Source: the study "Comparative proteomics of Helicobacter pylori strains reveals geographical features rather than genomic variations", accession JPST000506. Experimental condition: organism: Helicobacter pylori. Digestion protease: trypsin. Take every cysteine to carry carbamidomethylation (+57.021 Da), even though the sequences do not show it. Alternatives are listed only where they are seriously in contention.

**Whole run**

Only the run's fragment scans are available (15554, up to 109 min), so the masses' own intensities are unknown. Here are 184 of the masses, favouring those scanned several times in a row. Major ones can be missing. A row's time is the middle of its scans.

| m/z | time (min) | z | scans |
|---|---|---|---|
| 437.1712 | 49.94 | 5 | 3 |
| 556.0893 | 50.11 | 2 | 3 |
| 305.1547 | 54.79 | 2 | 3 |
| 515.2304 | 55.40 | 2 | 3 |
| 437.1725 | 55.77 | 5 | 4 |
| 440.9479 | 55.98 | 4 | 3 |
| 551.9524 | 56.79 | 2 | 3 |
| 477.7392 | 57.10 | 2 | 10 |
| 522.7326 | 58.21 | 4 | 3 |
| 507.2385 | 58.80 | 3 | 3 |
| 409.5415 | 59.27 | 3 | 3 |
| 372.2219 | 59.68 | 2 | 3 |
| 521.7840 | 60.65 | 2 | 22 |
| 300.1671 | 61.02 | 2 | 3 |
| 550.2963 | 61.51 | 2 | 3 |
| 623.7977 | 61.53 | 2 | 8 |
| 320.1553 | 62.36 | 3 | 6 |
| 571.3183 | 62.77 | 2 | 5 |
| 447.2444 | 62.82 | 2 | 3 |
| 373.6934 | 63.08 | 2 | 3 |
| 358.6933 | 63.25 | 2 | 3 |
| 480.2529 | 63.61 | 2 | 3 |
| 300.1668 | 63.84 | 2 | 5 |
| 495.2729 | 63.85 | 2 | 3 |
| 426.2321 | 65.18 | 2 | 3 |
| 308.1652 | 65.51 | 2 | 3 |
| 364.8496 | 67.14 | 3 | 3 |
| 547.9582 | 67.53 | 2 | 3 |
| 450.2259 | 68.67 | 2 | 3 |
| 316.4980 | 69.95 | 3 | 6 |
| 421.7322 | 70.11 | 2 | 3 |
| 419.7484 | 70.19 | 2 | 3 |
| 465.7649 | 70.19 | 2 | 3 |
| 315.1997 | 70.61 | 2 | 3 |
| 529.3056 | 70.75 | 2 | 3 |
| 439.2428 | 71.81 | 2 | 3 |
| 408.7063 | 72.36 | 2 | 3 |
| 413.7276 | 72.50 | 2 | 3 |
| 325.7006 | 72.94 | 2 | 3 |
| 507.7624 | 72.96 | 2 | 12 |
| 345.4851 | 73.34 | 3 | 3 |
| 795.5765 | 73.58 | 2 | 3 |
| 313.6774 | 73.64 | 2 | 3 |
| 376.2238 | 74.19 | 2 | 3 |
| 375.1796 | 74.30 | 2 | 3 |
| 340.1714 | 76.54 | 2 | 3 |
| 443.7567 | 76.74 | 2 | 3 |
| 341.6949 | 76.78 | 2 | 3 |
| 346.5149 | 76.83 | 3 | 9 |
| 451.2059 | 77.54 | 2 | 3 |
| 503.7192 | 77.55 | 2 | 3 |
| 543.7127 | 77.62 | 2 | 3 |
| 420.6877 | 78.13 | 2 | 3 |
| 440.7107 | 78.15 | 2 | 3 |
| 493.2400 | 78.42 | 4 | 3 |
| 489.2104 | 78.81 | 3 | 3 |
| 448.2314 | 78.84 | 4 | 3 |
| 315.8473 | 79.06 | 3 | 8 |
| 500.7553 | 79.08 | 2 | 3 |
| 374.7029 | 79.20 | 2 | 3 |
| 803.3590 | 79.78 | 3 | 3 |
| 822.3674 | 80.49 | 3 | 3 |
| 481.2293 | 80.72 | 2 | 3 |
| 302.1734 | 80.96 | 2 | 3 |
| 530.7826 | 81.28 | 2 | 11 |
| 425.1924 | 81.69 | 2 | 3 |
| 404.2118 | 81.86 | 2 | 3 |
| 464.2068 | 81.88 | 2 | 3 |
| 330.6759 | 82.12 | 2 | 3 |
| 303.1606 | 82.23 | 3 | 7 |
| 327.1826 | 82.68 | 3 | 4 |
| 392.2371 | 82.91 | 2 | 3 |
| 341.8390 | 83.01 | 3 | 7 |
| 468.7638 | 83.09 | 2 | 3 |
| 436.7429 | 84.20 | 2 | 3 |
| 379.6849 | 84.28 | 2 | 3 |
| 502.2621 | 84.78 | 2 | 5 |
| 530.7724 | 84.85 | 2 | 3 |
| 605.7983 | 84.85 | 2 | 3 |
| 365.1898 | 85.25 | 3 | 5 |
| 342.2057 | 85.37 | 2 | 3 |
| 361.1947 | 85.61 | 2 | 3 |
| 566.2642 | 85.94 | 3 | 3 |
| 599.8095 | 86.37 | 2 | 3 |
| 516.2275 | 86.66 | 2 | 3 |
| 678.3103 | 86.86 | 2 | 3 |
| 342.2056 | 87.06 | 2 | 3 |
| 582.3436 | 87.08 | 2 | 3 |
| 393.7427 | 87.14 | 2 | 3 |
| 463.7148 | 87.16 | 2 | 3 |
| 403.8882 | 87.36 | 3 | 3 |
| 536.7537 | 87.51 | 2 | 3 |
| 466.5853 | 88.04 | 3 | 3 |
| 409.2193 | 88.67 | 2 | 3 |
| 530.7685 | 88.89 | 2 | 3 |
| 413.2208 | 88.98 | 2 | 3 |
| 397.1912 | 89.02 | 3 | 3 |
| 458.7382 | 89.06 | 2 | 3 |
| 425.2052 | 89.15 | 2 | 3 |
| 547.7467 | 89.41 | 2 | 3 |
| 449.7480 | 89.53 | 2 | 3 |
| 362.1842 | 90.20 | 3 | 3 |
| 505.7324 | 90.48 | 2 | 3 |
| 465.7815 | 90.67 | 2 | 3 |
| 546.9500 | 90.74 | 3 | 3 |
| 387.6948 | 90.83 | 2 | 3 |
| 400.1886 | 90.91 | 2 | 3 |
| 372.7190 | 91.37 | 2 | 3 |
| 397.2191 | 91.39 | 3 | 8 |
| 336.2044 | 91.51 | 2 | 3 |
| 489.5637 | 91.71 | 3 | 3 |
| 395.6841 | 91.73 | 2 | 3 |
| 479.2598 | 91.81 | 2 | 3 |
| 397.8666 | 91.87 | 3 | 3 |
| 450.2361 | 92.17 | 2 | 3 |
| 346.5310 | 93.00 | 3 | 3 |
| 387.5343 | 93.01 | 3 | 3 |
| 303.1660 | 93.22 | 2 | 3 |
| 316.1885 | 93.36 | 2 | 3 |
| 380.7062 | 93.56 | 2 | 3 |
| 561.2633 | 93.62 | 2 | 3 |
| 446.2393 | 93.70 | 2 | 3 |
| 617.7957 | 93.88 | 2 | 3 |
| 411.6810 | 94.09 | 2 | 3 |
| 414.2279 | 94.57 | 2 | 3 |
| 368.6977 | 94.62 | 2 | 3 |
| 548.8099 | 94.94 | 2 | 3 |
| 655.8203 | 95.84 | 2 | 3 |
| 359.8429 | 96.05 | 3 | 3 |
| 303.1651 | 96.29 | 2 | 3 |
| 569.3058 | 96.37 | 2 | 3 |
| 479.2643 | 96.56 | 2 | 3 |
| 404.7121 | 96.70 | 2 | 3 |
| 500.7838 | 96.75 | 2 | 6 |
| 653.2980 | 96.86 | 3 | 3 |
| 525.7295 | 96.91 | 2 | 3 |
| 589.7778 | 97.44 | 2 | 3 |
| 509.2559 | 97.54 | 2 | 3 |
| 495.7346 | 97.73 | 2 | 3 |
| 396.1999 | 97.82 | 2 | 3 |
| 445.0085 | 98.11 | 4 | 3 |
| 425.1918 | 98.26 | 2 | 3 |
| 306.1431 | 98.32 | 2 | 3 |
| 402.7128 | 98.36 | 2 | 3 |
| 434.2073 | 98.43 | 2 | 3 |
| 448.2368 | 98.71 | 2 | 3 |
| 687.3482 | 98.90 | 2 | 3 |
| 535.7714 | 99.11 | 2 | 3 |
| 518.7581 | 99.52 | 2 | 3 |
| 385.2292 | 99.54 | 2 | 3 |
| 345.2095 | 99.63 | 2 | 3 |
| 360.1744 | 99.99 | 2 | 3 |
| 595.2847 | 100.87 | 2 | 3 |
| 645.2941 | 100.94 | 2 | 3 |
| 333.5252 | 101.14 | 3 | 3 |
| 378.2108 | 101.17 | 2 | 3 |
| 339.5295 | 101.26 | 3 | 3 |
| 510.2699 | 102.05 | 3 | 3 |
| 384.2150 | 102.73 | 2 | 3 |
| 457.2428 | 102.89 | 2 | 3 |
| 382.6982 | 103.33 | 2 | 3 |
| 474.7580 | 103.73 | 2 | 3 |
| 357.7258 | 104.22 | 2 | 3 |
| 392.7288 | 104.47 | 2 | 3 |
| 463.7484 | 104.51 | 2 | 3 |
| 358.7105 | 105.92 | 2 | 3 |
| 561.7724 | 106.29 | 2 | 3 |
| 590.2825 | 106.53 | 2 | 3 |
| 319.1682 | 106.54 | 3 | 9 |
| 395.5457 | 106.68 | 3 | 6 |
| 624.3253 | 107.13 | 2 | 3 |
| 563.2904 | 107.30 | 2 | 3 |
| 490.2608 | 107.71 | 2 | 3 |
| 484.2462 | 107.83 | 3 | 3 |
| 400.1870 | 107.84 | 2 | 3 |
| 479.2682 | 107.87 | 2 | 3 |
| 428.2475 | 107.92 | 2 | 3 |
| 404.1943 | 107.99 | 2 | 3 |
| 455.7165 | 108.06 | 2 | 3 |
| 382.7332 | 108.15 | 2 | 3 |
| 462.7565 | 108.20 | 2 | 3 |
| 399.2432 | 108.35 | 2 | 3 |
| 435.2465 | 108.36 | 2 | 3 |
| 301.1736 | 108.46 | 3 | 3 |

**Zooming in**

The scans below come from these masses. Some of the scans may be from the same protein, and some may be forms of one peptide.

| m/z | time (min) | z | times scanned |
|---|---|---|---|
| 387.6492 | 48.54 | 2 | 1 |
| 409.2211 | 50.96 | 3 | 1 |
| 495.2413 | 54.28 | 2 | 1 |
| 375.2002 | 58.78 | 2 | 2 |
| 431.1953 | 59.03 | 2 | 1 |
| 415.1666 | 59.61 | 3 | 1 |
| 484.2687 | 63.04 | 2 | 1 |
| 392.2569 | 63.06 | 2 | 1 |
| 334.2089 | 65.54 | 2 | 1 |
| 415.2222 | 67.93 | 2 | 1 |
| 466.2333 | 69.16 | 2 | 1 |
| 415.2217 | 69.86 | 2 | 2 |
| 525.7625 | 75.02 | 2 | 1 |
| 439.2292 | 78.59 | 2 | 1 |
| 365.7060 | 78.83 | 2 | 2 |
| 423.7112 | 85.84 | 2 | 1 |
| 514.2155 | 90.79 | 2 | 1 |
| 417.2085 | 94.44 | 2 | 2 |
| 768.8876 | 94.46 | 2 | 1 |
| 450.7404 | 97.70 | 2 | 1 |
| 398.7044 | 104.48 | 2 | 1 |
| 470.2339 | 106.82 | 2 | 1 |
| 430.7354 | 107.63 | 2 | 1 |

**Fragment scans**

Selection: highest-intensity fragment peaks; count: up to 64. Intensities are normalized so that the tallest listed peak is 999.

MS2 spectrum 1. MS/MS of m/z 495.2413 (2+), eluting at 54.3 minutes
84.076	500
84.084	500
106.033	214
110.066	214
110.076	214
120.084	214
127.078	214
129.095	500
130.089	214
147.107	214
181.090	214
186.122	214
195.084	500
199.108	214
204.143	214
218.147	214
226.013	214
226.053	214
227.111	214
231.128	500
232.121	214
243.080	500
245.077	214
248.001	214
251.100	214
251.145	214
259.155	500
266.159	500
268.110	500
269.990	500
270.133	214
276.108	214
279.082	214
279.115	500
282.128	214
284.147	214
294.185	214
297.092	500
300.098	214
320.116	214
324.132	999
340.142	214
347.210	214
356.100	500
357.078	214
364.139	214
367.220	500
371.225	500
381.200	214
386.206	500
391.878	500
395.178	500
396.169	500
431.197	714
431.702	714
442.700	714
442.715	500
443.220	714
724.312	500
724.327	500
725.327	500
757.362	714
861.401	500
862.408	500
Peaks accounted for: [(294.185, "y2 +FK"), (381.200, "y3 +S"), (724.327, "y7"), (861.401, "y8 +H"), (431.197, "y8^2+"), (266.159, "b2 +KH"), (130.089, "y1-NH3"), (268.110, "b5-NH3^2+"), (340.142, "b7-NH3^2+"), (84.084, "Imm-K-NH3"), (431.702, "y8^2+ M+1"), (862.408, "y8 M+1")]
Peptide call: KHGNDGSFK
Estimated confidence: 90%
From: Homoserine kinase (thrB, O25690)

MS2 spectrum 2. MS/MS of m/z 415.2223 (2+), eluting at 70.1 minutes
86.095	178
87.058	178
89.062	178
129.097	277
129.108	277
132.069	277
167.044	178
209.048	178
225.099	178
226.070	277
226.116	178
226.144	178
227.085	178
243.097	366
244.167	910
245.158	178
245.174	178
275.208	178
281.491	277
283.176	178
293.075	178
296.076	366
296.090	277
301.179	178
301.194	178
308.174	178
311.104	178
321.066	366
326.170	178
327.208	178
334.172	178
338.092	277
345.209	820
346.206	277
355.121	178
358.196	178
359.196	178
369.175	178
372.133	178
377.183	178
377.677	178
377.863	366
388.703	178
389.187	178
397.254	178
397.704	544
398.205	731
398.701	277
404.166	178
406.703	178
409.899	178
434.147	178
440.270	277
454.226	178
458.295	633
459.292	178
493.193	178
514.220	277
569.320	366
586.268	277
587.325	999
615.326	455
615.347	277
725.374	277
Peaks accounted for: [(244.167, "y2 +PK"), (345.209, "y3 +T"), (458.295, "y4 +I"), (587.325, "y5 +E"), (358.196, "y6^2+ +Q"), (243.097, "b2 +NQ"), (372.133, "b3 +E"), (586.268, "b5 +IT"), (129.097, "y1-H2O"), (327.208, "y3-H2O"), (440.270, "y4-H2O"), (569.320, "y5-H2O"), (225.099, "b2-H2O"), (355.121, "b3-NH3"), (87.058, "a1"), (406.703, "precursor-NH3^2+"), (86.095, "Imm-L/I"), (245.174, "y2 M+1"), (346.206, "y3 M+1"), (459.292, "y4 M+1")]
Peptide call: NQEITPK
Estimated confidence: 99%
From: NADPH flavin oxidoreductase (frxA, V5SID4)

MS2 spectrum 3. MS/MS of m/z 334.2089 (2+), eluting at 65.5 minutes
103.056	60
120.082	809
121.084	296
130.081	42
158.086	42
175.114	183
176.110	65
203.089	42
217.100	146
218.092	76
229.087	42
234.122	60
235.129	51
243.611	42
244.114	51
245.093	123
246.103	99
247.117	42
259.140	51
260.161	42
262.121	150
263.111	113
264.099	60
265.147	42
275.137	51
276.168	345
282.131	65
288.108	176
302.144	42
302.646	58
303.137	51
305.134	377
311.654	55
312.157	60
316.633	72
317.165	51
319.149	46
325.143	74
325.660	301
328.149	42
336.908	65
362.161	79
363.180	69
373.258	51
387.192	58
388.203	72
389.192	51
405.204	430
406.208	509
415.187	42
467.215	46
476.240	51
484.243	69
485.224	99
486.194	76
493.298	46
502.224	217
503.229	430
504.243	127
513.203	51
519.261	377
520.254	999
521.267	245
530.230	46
Peaks accounted for: no assignments
Peptide call: none found

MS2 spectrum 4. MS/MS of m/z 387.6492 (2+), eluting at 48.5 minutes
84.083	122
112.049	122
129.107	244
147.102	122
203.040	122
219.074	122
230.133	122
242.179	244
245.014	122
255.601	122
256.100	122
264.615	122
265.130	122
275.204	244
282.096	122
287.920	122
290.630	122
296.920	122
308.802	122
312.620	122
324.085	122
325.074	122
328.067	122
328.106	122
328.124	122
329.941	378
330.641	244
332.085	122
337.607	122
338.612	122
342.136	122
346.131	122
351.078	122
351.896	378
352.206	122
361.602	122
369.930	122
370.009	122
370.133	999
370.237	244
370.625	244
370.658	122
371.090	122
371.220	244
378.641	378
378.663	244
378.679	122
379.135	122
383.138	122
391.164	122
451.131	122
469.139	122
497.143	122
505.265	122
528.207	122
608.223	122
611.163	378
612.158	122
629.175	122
Peaks accounted for: no assignments
Peptide call: no confident match

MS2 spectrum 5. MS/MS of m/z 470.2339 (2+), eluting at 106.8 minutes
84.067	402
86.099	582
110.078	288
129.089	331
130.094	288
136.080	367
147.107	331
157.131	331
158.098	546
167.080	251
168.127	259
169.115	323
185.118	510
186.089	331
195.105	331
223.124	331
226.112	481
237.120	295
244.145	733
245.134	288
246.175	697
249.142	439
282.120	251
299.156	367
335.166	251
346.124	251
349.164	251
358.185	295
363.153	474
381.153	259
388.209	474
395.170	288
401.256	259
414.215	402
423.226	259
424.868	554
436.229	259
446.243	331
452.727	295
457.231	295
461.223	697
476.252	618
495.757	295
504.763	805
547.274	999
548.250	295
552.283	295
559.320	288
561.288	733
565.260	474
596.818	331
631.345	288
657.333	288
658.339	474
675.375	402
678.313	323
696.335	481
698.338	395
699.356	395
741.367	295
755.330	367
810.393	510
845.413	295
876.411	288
Peaks accounted for: [(446.243, "y4"), (559.320, "y5 +I"), (381.153, "b3 +ENH"), (565.260, "b5 +IA"), (696.335, "b6 +M"), (358.185, "y3-NH3"), (363.153, "b3-H2O"), (547.274, "b5-H2O"), (548.250, "b5-NH3"), (678.313, "b6-H2O"), (461.223, "precursor-H2O^2+"), (436.229, "int(NHIA)"), (86.099, "Imm-L/I")]
Peptide call: ENHIAMPK
Estimated confidence: 99%
From: Integral membrane protein (BCM300_00237, A0A238GTW8)

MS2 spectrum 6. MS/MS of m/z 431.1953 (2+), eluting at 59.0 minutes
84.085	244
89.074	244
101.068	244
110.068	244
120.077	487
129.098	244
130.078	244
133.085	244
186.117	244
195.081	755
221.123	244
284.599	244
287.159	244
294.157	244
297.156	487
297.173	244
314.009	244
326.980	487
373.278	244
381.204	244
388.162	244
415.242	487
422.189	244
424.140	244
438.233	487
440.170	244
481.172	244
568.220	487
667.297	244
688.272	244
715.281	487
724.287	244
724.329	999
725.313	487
Peaks accounted for: [(381.204, "y3 +SFK"), (438.233, "y4 +G"), (667.297, "y6 +ND"), (724.329, "y7 +G"), (195.081, "b2 +HG"), (424.140, "b4 +ND"), (481.172, "b5 +G"), (568.220, "b6 +S"), (284.599, "b6^2+"), (715.281, "b7 +F"), (129.098, "y1-H2O"), (110.068, "a1"), (422.189, "precursor-H2O^2+"), (120.077, "Imm-F")]
Peptide call: HGNDGSFK
Estimated confidence: 99%
From: Homoserine kinase (thrB, O25690)

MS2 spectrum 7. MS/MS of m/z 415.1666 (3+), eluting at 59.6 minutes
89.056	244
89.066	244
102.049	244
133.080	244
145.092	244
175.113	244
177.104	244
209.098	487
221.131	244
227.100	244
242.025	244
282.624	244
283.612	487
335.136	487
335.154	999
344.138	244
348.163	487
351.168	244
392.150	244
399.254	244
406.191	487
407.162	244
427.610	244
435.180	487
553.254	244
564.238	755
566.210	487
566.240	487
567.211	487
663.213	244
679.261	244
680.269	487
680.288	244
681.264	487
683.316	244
Peaks accounted for: [(175.113, "y1 +R"), (335.154, "y2 +C"), (406.191, "y3 +A"), (566.210, "y4 +C"), (283.612, "y4^2+"), (680.269, "y5 +N"), (209.098, "b2 +HA"), (564.238, "b5 +PEE"), (282.624, "b5^2+"), (663.213, "y5-NH3")]
Peptide call: HAPEENCACR
Estimated confidence: 99%
From: D-glycero-beta-D-manno-heptose-1,7-bisphosphate 7-phosphatase (gmhB, Q9ZKY8)

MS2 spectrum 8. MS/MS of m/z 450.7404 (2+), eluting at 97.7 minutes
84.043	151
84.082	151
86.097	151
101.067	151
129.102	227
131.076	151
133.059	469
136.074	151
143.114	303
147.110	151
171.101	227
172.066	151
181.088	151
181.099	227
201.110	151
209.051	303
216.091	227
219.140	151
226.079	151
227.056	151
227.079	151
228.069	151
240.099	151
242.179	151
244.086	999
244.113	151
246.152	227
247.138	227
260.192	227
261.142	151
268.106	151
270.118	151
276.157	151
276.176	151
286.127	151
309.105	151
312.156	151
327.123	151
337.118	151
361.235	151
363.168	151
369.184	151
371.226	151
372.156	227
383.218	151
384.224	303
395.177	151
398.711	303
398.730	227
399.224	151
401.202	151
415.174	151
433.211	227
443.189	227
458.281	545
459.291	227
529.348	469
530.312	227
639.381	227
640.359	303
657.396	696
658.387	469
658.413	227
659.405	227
Peaks accounted for: [(147.110, "y1 +K"), (260.192, "y2 +L"), (361.235, "y3 +T"), (458.281, "y4 +P"), (529.348, "y5 +A"), (657.396, "y6 +Q"), (244.086, "b2 +DQ"), (372.156, "b3 +Q"), (443.189, "b4 +A"), (129.102, "y1-H2O"), (242.179, "y2-H2O"), (639.381, "y6-H2O"), (640.359, "y6-NH3"), (384.224, "y7-H2O^2+"), (226.079, "b2-H2O"), (227.056, "b2-NH3"), (216.091, "a2"), (383.218, "int(APTL)"), (84.043, "Imm-Q-NH3"), (84.082, "Imm-K-NH3"), (86.097, "Imm-L/I"), (101.067, "Imm-Q"), (459.291, "y4 M+1")]
Peptide call: DQQAPTLK
Estimated confidence: 99%
From: Flagellar hook-length control protein (BIZ48_06530, A0A1Q9JC78)

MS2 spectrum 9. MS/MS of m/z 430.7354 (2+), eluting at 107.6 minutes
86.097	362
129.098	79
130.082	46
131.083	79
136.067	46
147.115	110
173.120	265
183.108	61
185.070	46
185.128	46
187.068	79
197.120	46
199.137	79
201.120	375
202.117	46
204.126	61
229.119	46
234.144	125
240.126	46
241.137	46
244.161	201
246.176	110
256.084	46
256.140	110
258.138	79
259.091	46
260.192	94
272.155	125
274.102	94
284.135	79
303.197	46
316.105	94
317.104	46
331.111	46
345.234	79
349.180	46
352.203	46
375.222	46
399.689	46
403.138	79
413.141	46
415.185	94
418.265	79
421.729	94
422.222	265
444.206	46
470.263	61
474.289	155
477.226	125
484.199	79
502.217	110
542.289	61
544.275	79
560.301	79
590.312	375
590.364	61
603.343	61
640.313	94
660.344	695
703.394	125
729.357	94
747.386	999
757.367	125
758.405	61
Peaks accounted for: [(147.115, "y1 +K"), (246.176, "y2 +V"), (345.234, "y3 +V"), (474.289, "y4 +E"), (603.343, "y5 +E"), (660.344, "y6 +G"), (747.386, "y7 +S"), (201.120, "b2 +LS"), (258.138, "b3 +G"), (129.098, "y1-H2O"), (130.082, "y1-NH3"), (729.357, "y7-H2O"), (183.108, "b2-H2O"), (240.126, "b3-H2O"), (173.120, "a2"), (421.729, "precursor-H2O^2+"), (422.222, "precursor-NH3^2+"), (187.068, "int(GE)"), (199.137, "int(VV)"), (229.119, "int(EV)"), (259.091, "int(EE)"), (274.102, "int(SGE)"), (316.105, "int(GEE)"), (403.138, "int(SGEE)"), (86.097, "Imm-L/I"), (317.104, "int(GEE) M+1")]
Peptide call: LSGEEVVK
Estimated confidence: 65%
Also possible: ISGEEVVK (30%)
From: tRNA dimethylallyltransferase (miaA, O25961)

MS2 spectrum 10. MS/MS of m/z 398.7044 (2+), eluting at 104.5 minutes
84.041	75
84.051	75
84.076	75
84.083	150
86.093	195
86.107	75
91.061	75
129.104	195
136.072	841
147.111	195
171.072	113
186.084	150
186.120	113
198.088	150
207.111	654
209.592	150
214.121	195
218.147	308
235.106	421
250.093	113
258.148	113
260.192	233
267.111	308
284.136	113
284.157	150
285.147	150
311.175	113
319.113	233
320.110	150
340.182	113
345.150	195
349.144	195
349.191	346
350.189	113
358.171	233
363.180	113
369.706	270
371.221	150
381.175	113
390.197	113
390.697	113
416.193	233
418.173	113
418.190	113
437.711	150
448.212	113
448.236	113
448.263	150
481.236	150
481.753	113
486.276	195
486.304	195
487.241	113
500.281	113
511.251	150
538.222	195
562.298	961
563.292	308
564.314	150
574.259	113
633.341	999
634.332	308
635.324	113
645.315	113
Peaks accounted for: [(147.111, "y1 +K"), (218.147, "y2 +A"), (349.191, "y3 +M"), (448.263, "y4 +V"), (562.298, "y5 +N"), (633.341, "y6 +A"), (235.106, "b2 +YA"), (349.144, "b3 +N"), (448.212, "b4 +V"), (129.104, "y1-H2O"), (136.072, "a1"), (207.111, "a2"), (390.197, "precursor-NH3^2+"), (186.084, "int(AN)"), (186.120, "int(NV-CO)"), (214.121, "int(NV)"), (345.150, "int(NVM)"), (416.193, "int(ANVM)"), (350.189, "y3 M+1"), (390.697, "precursor-NH3^2+ M+1"), (563.292, "y5 M+1")]
Peptide call: YANVMAK
Estimated confidence: 99%
From: SH3 domain-containing protein (F7218_02150, A0A7K1NZ34)

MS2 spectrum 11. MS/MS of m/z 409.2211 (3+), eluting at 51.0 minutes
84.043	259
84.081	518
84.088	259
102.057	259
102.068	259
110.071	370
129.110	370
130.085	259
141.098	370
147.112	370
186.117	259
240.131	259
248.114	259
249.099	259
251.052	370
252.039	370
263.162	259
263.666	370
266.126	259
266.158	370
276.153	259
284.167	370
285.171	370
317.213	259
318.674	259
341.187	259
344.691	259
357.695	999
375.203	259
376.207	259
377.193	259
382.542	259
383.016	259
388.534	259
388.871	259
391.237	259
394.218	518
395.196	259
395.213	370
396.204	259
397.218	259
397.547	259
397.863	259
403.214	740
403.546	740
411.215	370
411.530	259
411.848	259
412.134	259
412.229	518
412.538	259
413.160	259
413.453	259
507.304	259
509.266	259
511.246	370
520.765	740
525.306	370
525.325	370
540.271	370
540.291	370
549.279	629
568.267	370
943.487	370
Peaks accounted for: no assignments
Peptide call: none found

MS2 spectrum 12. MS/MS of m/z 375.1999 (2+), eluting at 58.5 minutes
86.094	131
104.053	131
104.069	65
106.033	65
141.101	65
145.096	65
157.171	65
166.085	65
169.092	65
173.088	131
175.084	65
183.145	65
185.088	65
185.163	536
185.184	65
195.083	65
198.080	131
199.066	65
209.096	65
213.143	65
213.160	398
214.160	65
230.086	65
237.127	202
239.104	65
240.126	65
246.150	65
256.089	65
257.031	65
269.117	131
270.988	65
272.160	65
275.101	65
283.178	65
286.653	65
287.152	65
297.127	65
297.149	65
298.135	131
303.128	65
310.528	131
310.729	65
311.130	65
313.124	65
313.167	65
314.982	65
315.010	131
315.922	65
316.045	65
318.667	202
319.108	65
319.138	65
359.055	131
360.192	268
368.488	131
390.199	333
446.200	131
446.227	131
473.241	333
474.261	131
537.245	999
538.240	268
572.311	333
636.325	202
Peaks accounted for: [(246.150, "y2 +AR"), (390.199, "y4 +GS"), (537.245, "y5 +M(+15.99)"), (269.117, "y5^2+"), (636.325, "y6 +V"), (318.667, "y6^2+"), (213.160, "b2 +IV"), (360.192, "b3 +M(+15.99)"), (473.241, "y5-CH4SO"), (237.127, "y5-CH4SO^2+"), (572.311, "y6-CH4SO"), (185.163, "a2"), (86.094, "Imm-L/I"), (104.053, "Imm-M"), (214.160, "b2 M+1"), (538.240, "y5 M+1")]
Peptide call: IVM(+15.99)GSAR
Estimated confidence: 90%
From: Large ribosomal subunit protein uL11 (rplK, P66052)

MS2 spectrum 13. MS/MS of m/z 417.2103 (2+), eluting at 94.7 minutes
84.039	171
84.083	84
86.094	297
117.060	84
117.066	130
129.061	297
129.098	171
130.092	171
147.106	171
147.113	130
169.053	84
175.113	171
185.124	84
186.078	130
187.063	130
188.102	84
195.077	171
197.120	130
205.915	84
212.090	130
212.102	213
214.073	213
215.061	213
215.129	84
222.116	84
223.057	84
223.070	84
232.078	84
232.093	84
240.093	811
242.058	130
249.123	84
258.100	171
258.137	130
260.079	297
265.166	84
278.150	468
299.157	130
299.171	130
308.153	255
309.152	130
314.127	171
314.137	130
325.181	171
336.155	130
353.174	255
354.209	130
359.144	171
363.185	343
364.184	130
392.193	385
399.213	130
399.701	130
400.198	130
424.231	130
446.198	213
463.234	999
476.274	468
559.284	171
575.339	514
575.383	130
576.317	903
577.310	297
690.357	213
Peaks accounted for: [(147.113, "y1 +K"), (278.150, "y2 +M"), (392.193, "y3 +N"), (463.234, "y4 +A"), (576.317, "y5 +I"), (258.100, "b2 +EQ"), (446.198, "y4-NH3"), (559.284, "y5-NH3"), (240.093, "b2-H2O"), (353.174, "b3-H2O"), (424.231, "b4-H2O"), (299.171, "int(IAN)"), (84.083, "Imm-K-NH3"), (86.094, "Imm-L/I")]
Peptide call: EQIANMK
Estimated confidence: 90%
From: Oxidoreductase (AA973_04290, A0A1A9HB94)

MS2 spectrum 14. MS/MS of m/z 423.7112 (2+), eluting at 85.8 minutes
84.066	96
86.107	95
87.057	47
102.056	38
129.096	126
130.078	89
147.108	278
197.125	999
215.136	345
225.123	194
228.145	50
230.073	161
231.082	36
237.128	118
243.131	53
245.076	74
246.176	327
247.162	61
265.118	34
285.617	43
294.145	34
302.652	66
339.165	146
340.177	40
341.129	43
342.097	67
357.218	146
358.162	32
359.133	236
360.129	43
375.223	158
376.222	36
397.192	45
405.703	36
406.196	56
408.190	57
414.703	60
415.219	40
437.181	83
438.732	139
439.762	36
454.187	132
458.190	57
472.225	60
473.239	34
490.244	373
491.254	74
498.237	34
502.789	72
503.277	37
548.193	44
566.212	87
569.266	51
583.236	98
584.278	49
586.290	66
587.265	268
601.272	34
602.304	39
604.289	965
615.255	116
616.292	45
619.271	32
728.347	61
Peaks accounted for: [(147.108, "y1 +K"), (375.223, "y3 +DL"), (490.244, "y4 +D"), (604.289, "y5 +N"), (302.652, "y5^2+"), (243.131, "b2 +EL"), (357.218, "y3-H2O"), (472.225, "y4-H2O"), (473.239, "y4-NH3"), (586.290, "y5-H2O"), (587.265, "y5-NH3"), (294.145, "y5-NH3^2+"), (225.123, "b2-H2O"), (339.165, "b3-H2O"), (454.187, "b4-H2O"), (102.056, "a1"), (215.136, "a2"), (414.703, "precursor-H2O^2+"), (230.073, "int(ND)"), (458.190, "int(LNDD)"), (87.057, "Imm-N"), (376.222, "y3 M+1"), (491.254, "y4 M+1")]
Peptide call: ELNDDLK
Estimated confidence: 98%
From: Elongation factor Ts (tsf, A0A7Z6SQA8)

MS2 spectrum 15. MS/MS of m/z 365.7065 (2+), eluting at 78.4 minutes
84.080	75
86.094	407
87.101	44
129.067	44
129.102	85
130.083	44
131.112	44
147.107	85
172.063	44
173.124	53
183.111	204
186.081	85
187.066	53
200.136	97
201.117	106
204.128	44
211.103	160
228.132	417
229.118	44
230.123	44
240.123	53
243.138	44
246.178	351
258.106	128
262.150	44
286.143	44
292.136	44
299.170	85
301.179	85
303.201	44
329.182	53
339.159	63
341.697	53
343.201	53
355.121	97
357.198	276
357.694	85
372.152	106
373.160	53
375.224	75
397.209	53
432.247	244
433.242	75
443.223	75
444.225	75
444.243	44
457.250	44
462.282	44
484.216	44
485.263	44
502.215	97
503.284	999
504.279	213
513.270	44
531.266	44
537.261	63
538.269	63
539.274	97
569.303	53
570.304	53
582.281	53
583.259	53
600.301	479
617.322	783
Peaks accounted for: [(147.107, "y1 +K"), (246.178, "y2 +V"), (375.224, "y3 +E"), (432.247, "y4 +G"), (503.284, "y5 +A"), (617.322, "y6 +N"), (228.132, "b2 +LN"), (299.170, "b3 +A"), (129.102, "y1-H2O"), (130.083, "y1-NH3"), (485.263, "y5-H2O"), (243.138, "y5-H2O^2+"), (600.301, "y6-NH3"), (211.103, "b2-NH3"), (339.159, "b4-NH3"), (200.136, "a2"), (357.198, "precursor-NH3^2+"), (129.067, "int(AG)"), (229.118, "int(EV)"), (258.106, "int(AGE)"), (286.143, "int(GEV)"), (372.152, "int(NAGE)"), (84.080, "Imm-K-NH3"), (86.094, "Imm-L/I"), (357.694, "precursor-NH3^2+ M+1"), (373.160, "int(NAGE) M+1"), (504.279, "y5 M+1")]
Peptide call: LNAGEVK
Estimated confidence: 99%
From: Dihydroorotase (EC547_04025, A0AB37V094)

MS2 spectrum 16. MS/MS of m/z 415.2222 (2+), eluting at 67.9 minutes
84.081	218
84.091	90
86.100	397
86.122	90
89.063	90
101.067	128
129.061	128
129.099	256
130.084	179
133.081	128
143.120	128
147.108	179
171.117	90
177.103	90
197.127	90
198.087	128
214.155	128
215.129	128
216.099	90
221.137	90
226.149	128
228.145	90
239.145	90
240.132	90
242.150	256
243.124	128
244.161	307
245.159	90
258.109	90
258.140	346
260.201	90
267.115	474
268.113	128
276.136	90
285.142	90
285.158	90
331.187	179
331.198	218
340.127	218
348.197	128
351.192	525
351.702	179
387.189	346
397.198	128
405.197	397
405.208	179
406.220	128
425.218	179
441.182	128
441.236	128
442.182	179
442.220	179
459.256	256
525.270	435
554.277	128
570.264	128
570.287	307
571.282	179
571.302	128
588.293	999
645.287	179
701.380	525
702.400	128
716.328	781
Peaks accounted for: [(147.108, "y1 +K"), (244.161, "y2 +P"), (331.198, "y3 +S"), (459.256, "y4 +Q"), (588.293, "y5 +E"), (701.380, "y6 +I"), (351.192, "y6^2+"), (129.061, "b2 +GA"), (242.150, "b3 +I"), (129.099, "y1-H2O"), (130.084, "y1-NH3"), (226.149, "y2-H2O"), (441.236, "y4-H2O"), (442.220, "y4-NH3"), (570.287, "y5-H2O"), (571.282, "y5-NH3"), (101.067, "a2"), (214.155, "a3"), (406.220, "precursor-H2O^2+"), (442.182, "int(EQSP)"), (84.081, "Imm-K-NH3")]
Peptide call: GAIEQSPK
Estimated confidence: 65%
Also possible: GALEQSPK (30%)
From: Outer membrane protein (BIZ48_05735, A0A1Q9J8M4)

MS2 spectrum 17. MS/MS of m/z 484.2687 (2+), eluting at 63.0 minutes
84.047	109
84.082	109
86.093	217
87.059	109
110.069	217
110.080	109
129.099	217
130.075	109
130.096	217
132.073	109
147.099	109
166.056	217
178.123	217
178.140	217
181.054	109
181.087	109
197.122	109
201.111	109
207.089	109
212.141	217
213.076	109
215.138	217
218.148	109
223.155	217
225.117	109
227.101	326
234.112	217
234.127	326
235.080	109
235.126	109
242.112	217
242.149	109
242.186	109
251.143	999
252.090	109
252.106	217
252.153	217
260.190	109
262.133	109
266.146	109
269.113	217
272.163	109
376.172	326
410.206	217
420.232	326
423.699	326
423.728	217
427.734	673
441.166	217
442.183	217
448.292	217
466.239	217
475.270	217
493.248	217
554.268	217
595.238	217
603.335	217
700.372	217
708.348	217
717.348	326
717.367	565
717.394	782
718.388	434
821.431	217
Peaks accounted for: [(260.190, "y2 +LK"), (475.270, "y4 +TN"), (603.335, "y5 +Q"), (717.394, "y6 +N"), (427.734, "y7^2+ +H"), (251.143, "b2 +LH"), (493.248, "b4 +NQ"), (708.348, "b6 +TN"), (821.431, "b7 +L"), (129.099, "y1-H2O"), (242.186, "y2-H2O"), (700.372, "y6-NH3"), (86.093, "a1"), (223.155, "a2"), (84.047, "Imm-Q-NH3"), (84.082, "Imm-K-NH3"), (110.069, "Imm-H"), (718.388, "y6 M+1")]
Peptide call: LHNQTNLK
Estimated confidence: 99%
From: Signal recognition particle receptor FtsY (ftsY, A0ABD7CCX3)

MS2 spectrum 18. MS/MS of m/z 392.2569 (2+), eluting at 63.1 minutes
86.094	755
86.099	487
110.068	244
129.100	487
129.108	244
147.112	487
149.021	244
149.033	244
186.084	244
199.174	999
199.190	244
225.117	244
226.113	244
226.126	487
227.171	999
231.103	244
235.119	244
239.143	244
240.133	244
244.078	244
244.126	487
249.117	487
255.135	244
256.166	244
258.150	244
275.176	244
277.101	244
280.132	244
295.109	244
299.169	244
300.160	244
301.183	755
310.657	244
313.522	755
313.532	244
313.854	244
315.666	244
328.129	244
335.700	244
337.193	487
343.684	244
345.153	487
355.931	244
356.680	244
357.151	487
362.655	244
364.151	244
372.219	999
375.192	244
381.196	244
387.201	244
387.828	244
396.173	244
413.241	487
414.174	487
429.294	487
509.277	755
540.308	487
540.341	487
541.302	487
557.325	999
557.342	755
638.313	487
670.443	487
Peaks accounted for: [(147.112, "y1 +K"), (557.342, "y5"), (670.443, "y6 +L"), (227.171, "b2 +IL"), (540.341, "b5 +KNA"), (129.100, "y1-H2O"), (540.308, "y5-NH3"), (199.174, "a2"), (86.099, "Imm-L/I")]
Peptide call: ILKNAPK
Estimated confidence: 70%
Also possible: LIKNAPK (10%)
From: a variant or close relative of Carbamoyl phosphate synthase small chain (carA, A0ABD7CDD1), if the peptide is right

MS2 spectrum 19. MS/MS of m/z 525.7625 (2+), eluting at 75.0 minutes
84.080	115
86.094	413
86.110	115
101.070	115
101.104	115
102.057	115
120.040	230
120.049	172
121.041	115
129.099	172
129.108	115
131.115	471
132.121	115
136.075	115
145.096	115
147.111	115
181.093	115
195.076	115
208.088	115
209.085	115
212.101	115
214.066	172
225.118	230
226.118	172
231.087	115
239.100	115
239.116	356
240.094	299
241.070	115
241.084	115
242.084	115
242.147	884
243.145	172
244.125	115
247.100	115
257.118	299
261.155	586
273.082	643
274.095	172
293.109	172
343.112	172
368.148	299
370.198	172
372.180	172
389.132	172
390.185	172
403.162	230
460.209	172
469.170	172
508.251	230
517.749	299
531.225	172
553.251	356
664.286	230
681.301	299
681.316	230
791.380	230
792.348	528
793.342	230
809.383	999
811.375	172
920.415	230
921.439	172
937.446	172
Peaks accounted for: [(147.111, "y1 +K"), (261.155, "y2 +N"), (390.185, "y3 +E"), (553.251, "y4 +Y"), (681.316, "y5 +Q"), (809.383, "y6 +Q"), (937.446, "y7 +Q"), (242.147, "b2 +LQ"), (370.198, "b3 +Q"), (129.099, "y1-H2O"), (243.145, "y2-H2O"), (244.125, "y2-NH3"), (372.180, "y3-H2O"), (664.286, "y5-NH3"), (791.380, "y6-H2O"), (792.348, "y6-NH3"), (920.415, "y7-NH3"), (460.209, "y7-H2O^2+"), (225.118, "b2-NH3"), (257.118, "int(QQ)"), (293.109, "int(YE)"), (84.080, "Imm-K-NH3"), (86.094, "Imm-L/I"), (101.070, "Imm-Q"), (101.104, "Imm-K"), (102.057, "Imm-E"), (136.075, "Imm-Y"), (793.342, "y6-NH3 M+1")]
Peptide call: LQQQYENK
Estimated confidence: 99%
From: Ribonuclease Y (rny, O25455)

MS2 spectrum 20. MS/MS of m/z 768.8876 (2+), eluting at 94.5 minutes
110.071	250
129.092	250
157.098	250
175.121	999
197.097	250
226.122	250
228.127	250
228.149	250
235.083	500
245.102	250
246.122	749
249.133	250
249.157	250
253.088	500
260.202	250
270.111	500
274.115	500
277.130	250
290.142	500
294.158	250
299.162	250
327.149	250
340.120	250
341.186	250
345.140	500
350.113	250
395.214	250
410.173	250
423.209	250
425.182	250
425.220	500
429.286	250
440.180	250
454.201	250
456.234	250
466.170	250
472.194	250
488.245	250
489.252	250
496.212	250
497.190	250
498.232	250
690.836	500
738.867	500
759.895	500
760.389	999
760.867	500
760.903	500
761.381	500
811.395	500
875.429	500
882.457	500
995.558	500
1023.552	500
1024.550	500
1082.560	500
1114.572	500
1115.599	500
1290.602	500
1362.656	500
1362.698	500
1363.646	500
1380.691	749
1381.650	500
Peaks accounted for: [(175.121, "y1 +R"), (290.142, "y2 +D"), (1114.572, "y10"), (1380.691, "y12 +HE"), (690.836, "y12^2+"), (294.158, "b2 +RH"), (423.209, "b3 +E"), (811.395, "b7"), (1023.552, "b9 +VI"), (1362.656, "b12 +SHD"), (410.173, "y3-NH3"), (496.212, "y4-H2O"), (1363.646, "y12-NH3"), (277.130, "b2-NH3"), (395.214, "a3"), (995.558, "a9"), (759.895, "precursor-H2O^2+"), (760.389, "precursor-NH3^2+"), (340.120, "int(SHD)"), (425.182, "int(HEGT)"), (110.071, "Imm-H"), (760.903, "precursor-NH3^2+ M+1"), (1024.550, "b9 M+1")]
Peptide call: RHEGTMVVISHDR
Estimated confidence: 99%
From: Probable ATP-binding protein YbiT (B0X41_02660, A0AB36KGP9)

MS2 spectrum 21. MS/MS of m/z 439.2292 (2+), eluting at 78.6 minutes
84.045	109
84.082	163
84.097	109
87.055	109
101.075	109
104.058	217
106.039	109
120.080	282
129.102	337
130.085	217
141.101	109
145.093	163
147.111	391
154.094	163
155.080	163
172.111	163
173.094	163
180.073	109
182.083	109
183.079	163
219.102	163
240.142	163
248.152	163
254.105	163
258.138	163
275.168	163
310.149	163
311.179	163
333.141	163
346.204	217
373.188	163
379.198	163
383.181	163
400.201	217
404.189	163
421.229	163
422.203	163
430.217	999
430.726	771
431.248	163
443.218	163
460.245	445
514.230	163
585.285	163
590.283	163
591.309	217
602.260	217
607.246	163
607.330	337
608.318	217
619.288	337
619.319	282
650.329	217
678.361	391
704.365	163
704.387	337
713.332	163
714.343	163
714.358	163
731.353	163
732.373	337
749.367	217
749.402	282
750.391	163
Peaks accounted for: [(147.111, "y1 +K"), (275.168, "y2 +Q"), (346.204, "y3 +A"), (460.245, "y4 +N"), (607.330, "y5 +F"), (678.361, "y6 +A"), (749.402, "y7 +A"), (731.353, "b7"), (129.102, "y1-H2O"), (130.085, "y1-NH3"), (258.138, "y2-NH3"), (443.218, "y4-NH3"), (590.283, "y5-NH3"), (732.373, "y7-NH3"), (183.079, "b2-NH3"), (254.105, "b3-NH3"), (400.201, "b4-H2O"), (514.230, "b5-H2O"), (585.285, "b6-H2O"), (713.332, "b7-H2O"), (714.343, "b7-NH3"), (172.111, "a2"), (430.217, "precursor-H2O^2+"), (430.726, "precursor-NH3^2+"), (404.189, "int(AAFN)"), (84.045, "Imm-Q-NH3"), (84.082, "Imm-K-NH3"), (87.055, "Imm-N"), (120.080, "Imm-F")]
Peptide call: QAAFNAQK
Estimated confidence: 95%
From: Hydroxyethylthiazole kinase (thiM, A0A1A9HAA6)

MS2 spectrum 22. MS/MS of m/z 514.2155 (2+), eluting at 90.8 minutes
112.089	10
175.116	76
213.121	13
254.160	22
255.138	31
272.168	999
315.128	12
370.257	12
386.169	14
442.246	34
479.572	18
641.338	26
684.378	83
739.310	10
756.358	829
Peaks accounted for: [(175.116, "y1 +R"), (739.310, "y6-NH3"), (112.089, "Imm-R-NH3")]
Peptide call: RDYDTDSR
Estimated confidence: 60%
From: NADPH flavin oxidoreductase (frxA, V5SID4), if the peptide is right

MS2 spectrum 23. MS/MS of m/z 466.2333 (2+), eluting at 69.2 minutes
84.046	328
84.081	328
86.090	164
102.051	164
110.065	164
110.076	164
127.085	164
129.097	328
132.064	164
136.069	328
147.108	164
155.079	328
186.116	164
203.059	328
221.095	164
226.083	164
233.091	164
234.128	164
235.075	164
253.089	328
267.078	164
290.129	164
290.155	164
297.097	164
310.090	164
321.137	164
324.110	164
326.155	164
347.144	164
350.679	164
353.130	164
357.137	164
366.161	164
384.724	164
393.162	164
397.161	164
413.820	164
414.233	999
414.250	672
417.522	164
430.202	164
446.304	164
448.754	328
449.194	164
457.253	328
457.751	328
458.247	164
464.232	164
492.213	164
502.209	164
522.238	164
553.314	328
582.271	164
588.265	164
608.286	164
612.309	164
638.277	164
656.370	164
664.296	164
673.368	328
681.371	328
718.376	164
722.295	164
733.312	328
Peaks accounted for: no assignments
Peptide call: no confident match

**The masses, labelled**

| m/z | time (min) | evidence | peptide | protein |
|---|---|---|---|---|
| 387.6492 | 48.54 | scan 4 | unassigned | - |
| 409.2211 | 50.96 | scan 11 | unassigned | - |
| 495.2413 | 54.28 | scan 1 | KHGNDGSFK | thrB |
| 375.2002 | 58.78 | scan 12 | IVM(+15.99)GSAR | rplK |
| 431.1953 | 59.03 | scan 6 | HGNDGSFK | thrB |
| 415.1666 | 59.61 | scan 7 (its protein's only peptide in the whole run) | HAPEENCACR | gmhB (rests on one peptide) |
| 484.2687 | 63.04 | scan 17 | LHNQTNLK | ftsY |
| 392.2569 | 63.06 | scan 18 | ILKNAPK (uncertain) | a variant or close relative of carA, if the peptide is right |
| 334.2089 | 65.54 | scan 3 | unassigned | - |
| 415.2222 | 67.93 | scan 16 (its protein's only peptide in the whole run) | GAIEQSPK (I or L uncertain) | Outer membrane protein (A0A1Q9J8M4) (rests on one peptide) |
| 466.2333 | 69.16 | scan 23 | unassigned | - |
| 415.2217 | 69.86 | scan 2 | NQEITPK | frxA |
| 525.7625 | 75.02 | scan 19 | LQQQYENK | rny |
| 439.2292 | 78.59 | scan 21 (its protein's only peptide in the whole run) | QAAFNAQK | thiM (rests on one peptide) |
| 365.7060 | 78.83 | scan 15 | LNAGEVK | Dihydroorotase (A0AB37V094) |
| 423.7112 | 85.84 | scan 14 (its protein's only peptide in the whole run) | ELNDDLK | tsf (rests on one peptide) |
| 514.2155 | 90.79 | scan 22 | RDYDTDSR (uncertain) | frxA, if the peptide is right |
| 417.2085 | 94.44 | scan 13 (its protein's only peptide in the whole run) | EQIANMK | Oxidoreductase (A0A1A9HB94) (rests on one peptide) |
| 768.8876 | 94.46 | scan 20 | RHEGTMVVISHDR | Probable ATP-binding protein YbiT (A0AB36KGP9) |
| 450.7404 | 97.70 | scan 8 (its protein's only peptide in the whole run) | DQQAPTLK | Flagellar hook-length control protein (A0A1Q9JC78) (rests on one peptide) |
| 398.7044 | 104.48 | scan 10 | YANVMAK | SH3 domain-containing protein (A0A7K1NZ34) |
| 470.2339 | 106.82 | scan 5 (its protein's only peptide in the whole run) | ENHIAMPK | Integral membrane protein (A0A238GTW8) (rests on one peptide) |
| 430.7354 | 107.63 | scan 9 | LSGEEVVK (I or L uncertain) | miaA |

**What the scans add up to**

- Scans 1 and 6: 2 peptides of Homoserine kinase (thrB, O25690). These scans cover residues 67-75 of its 293 residues.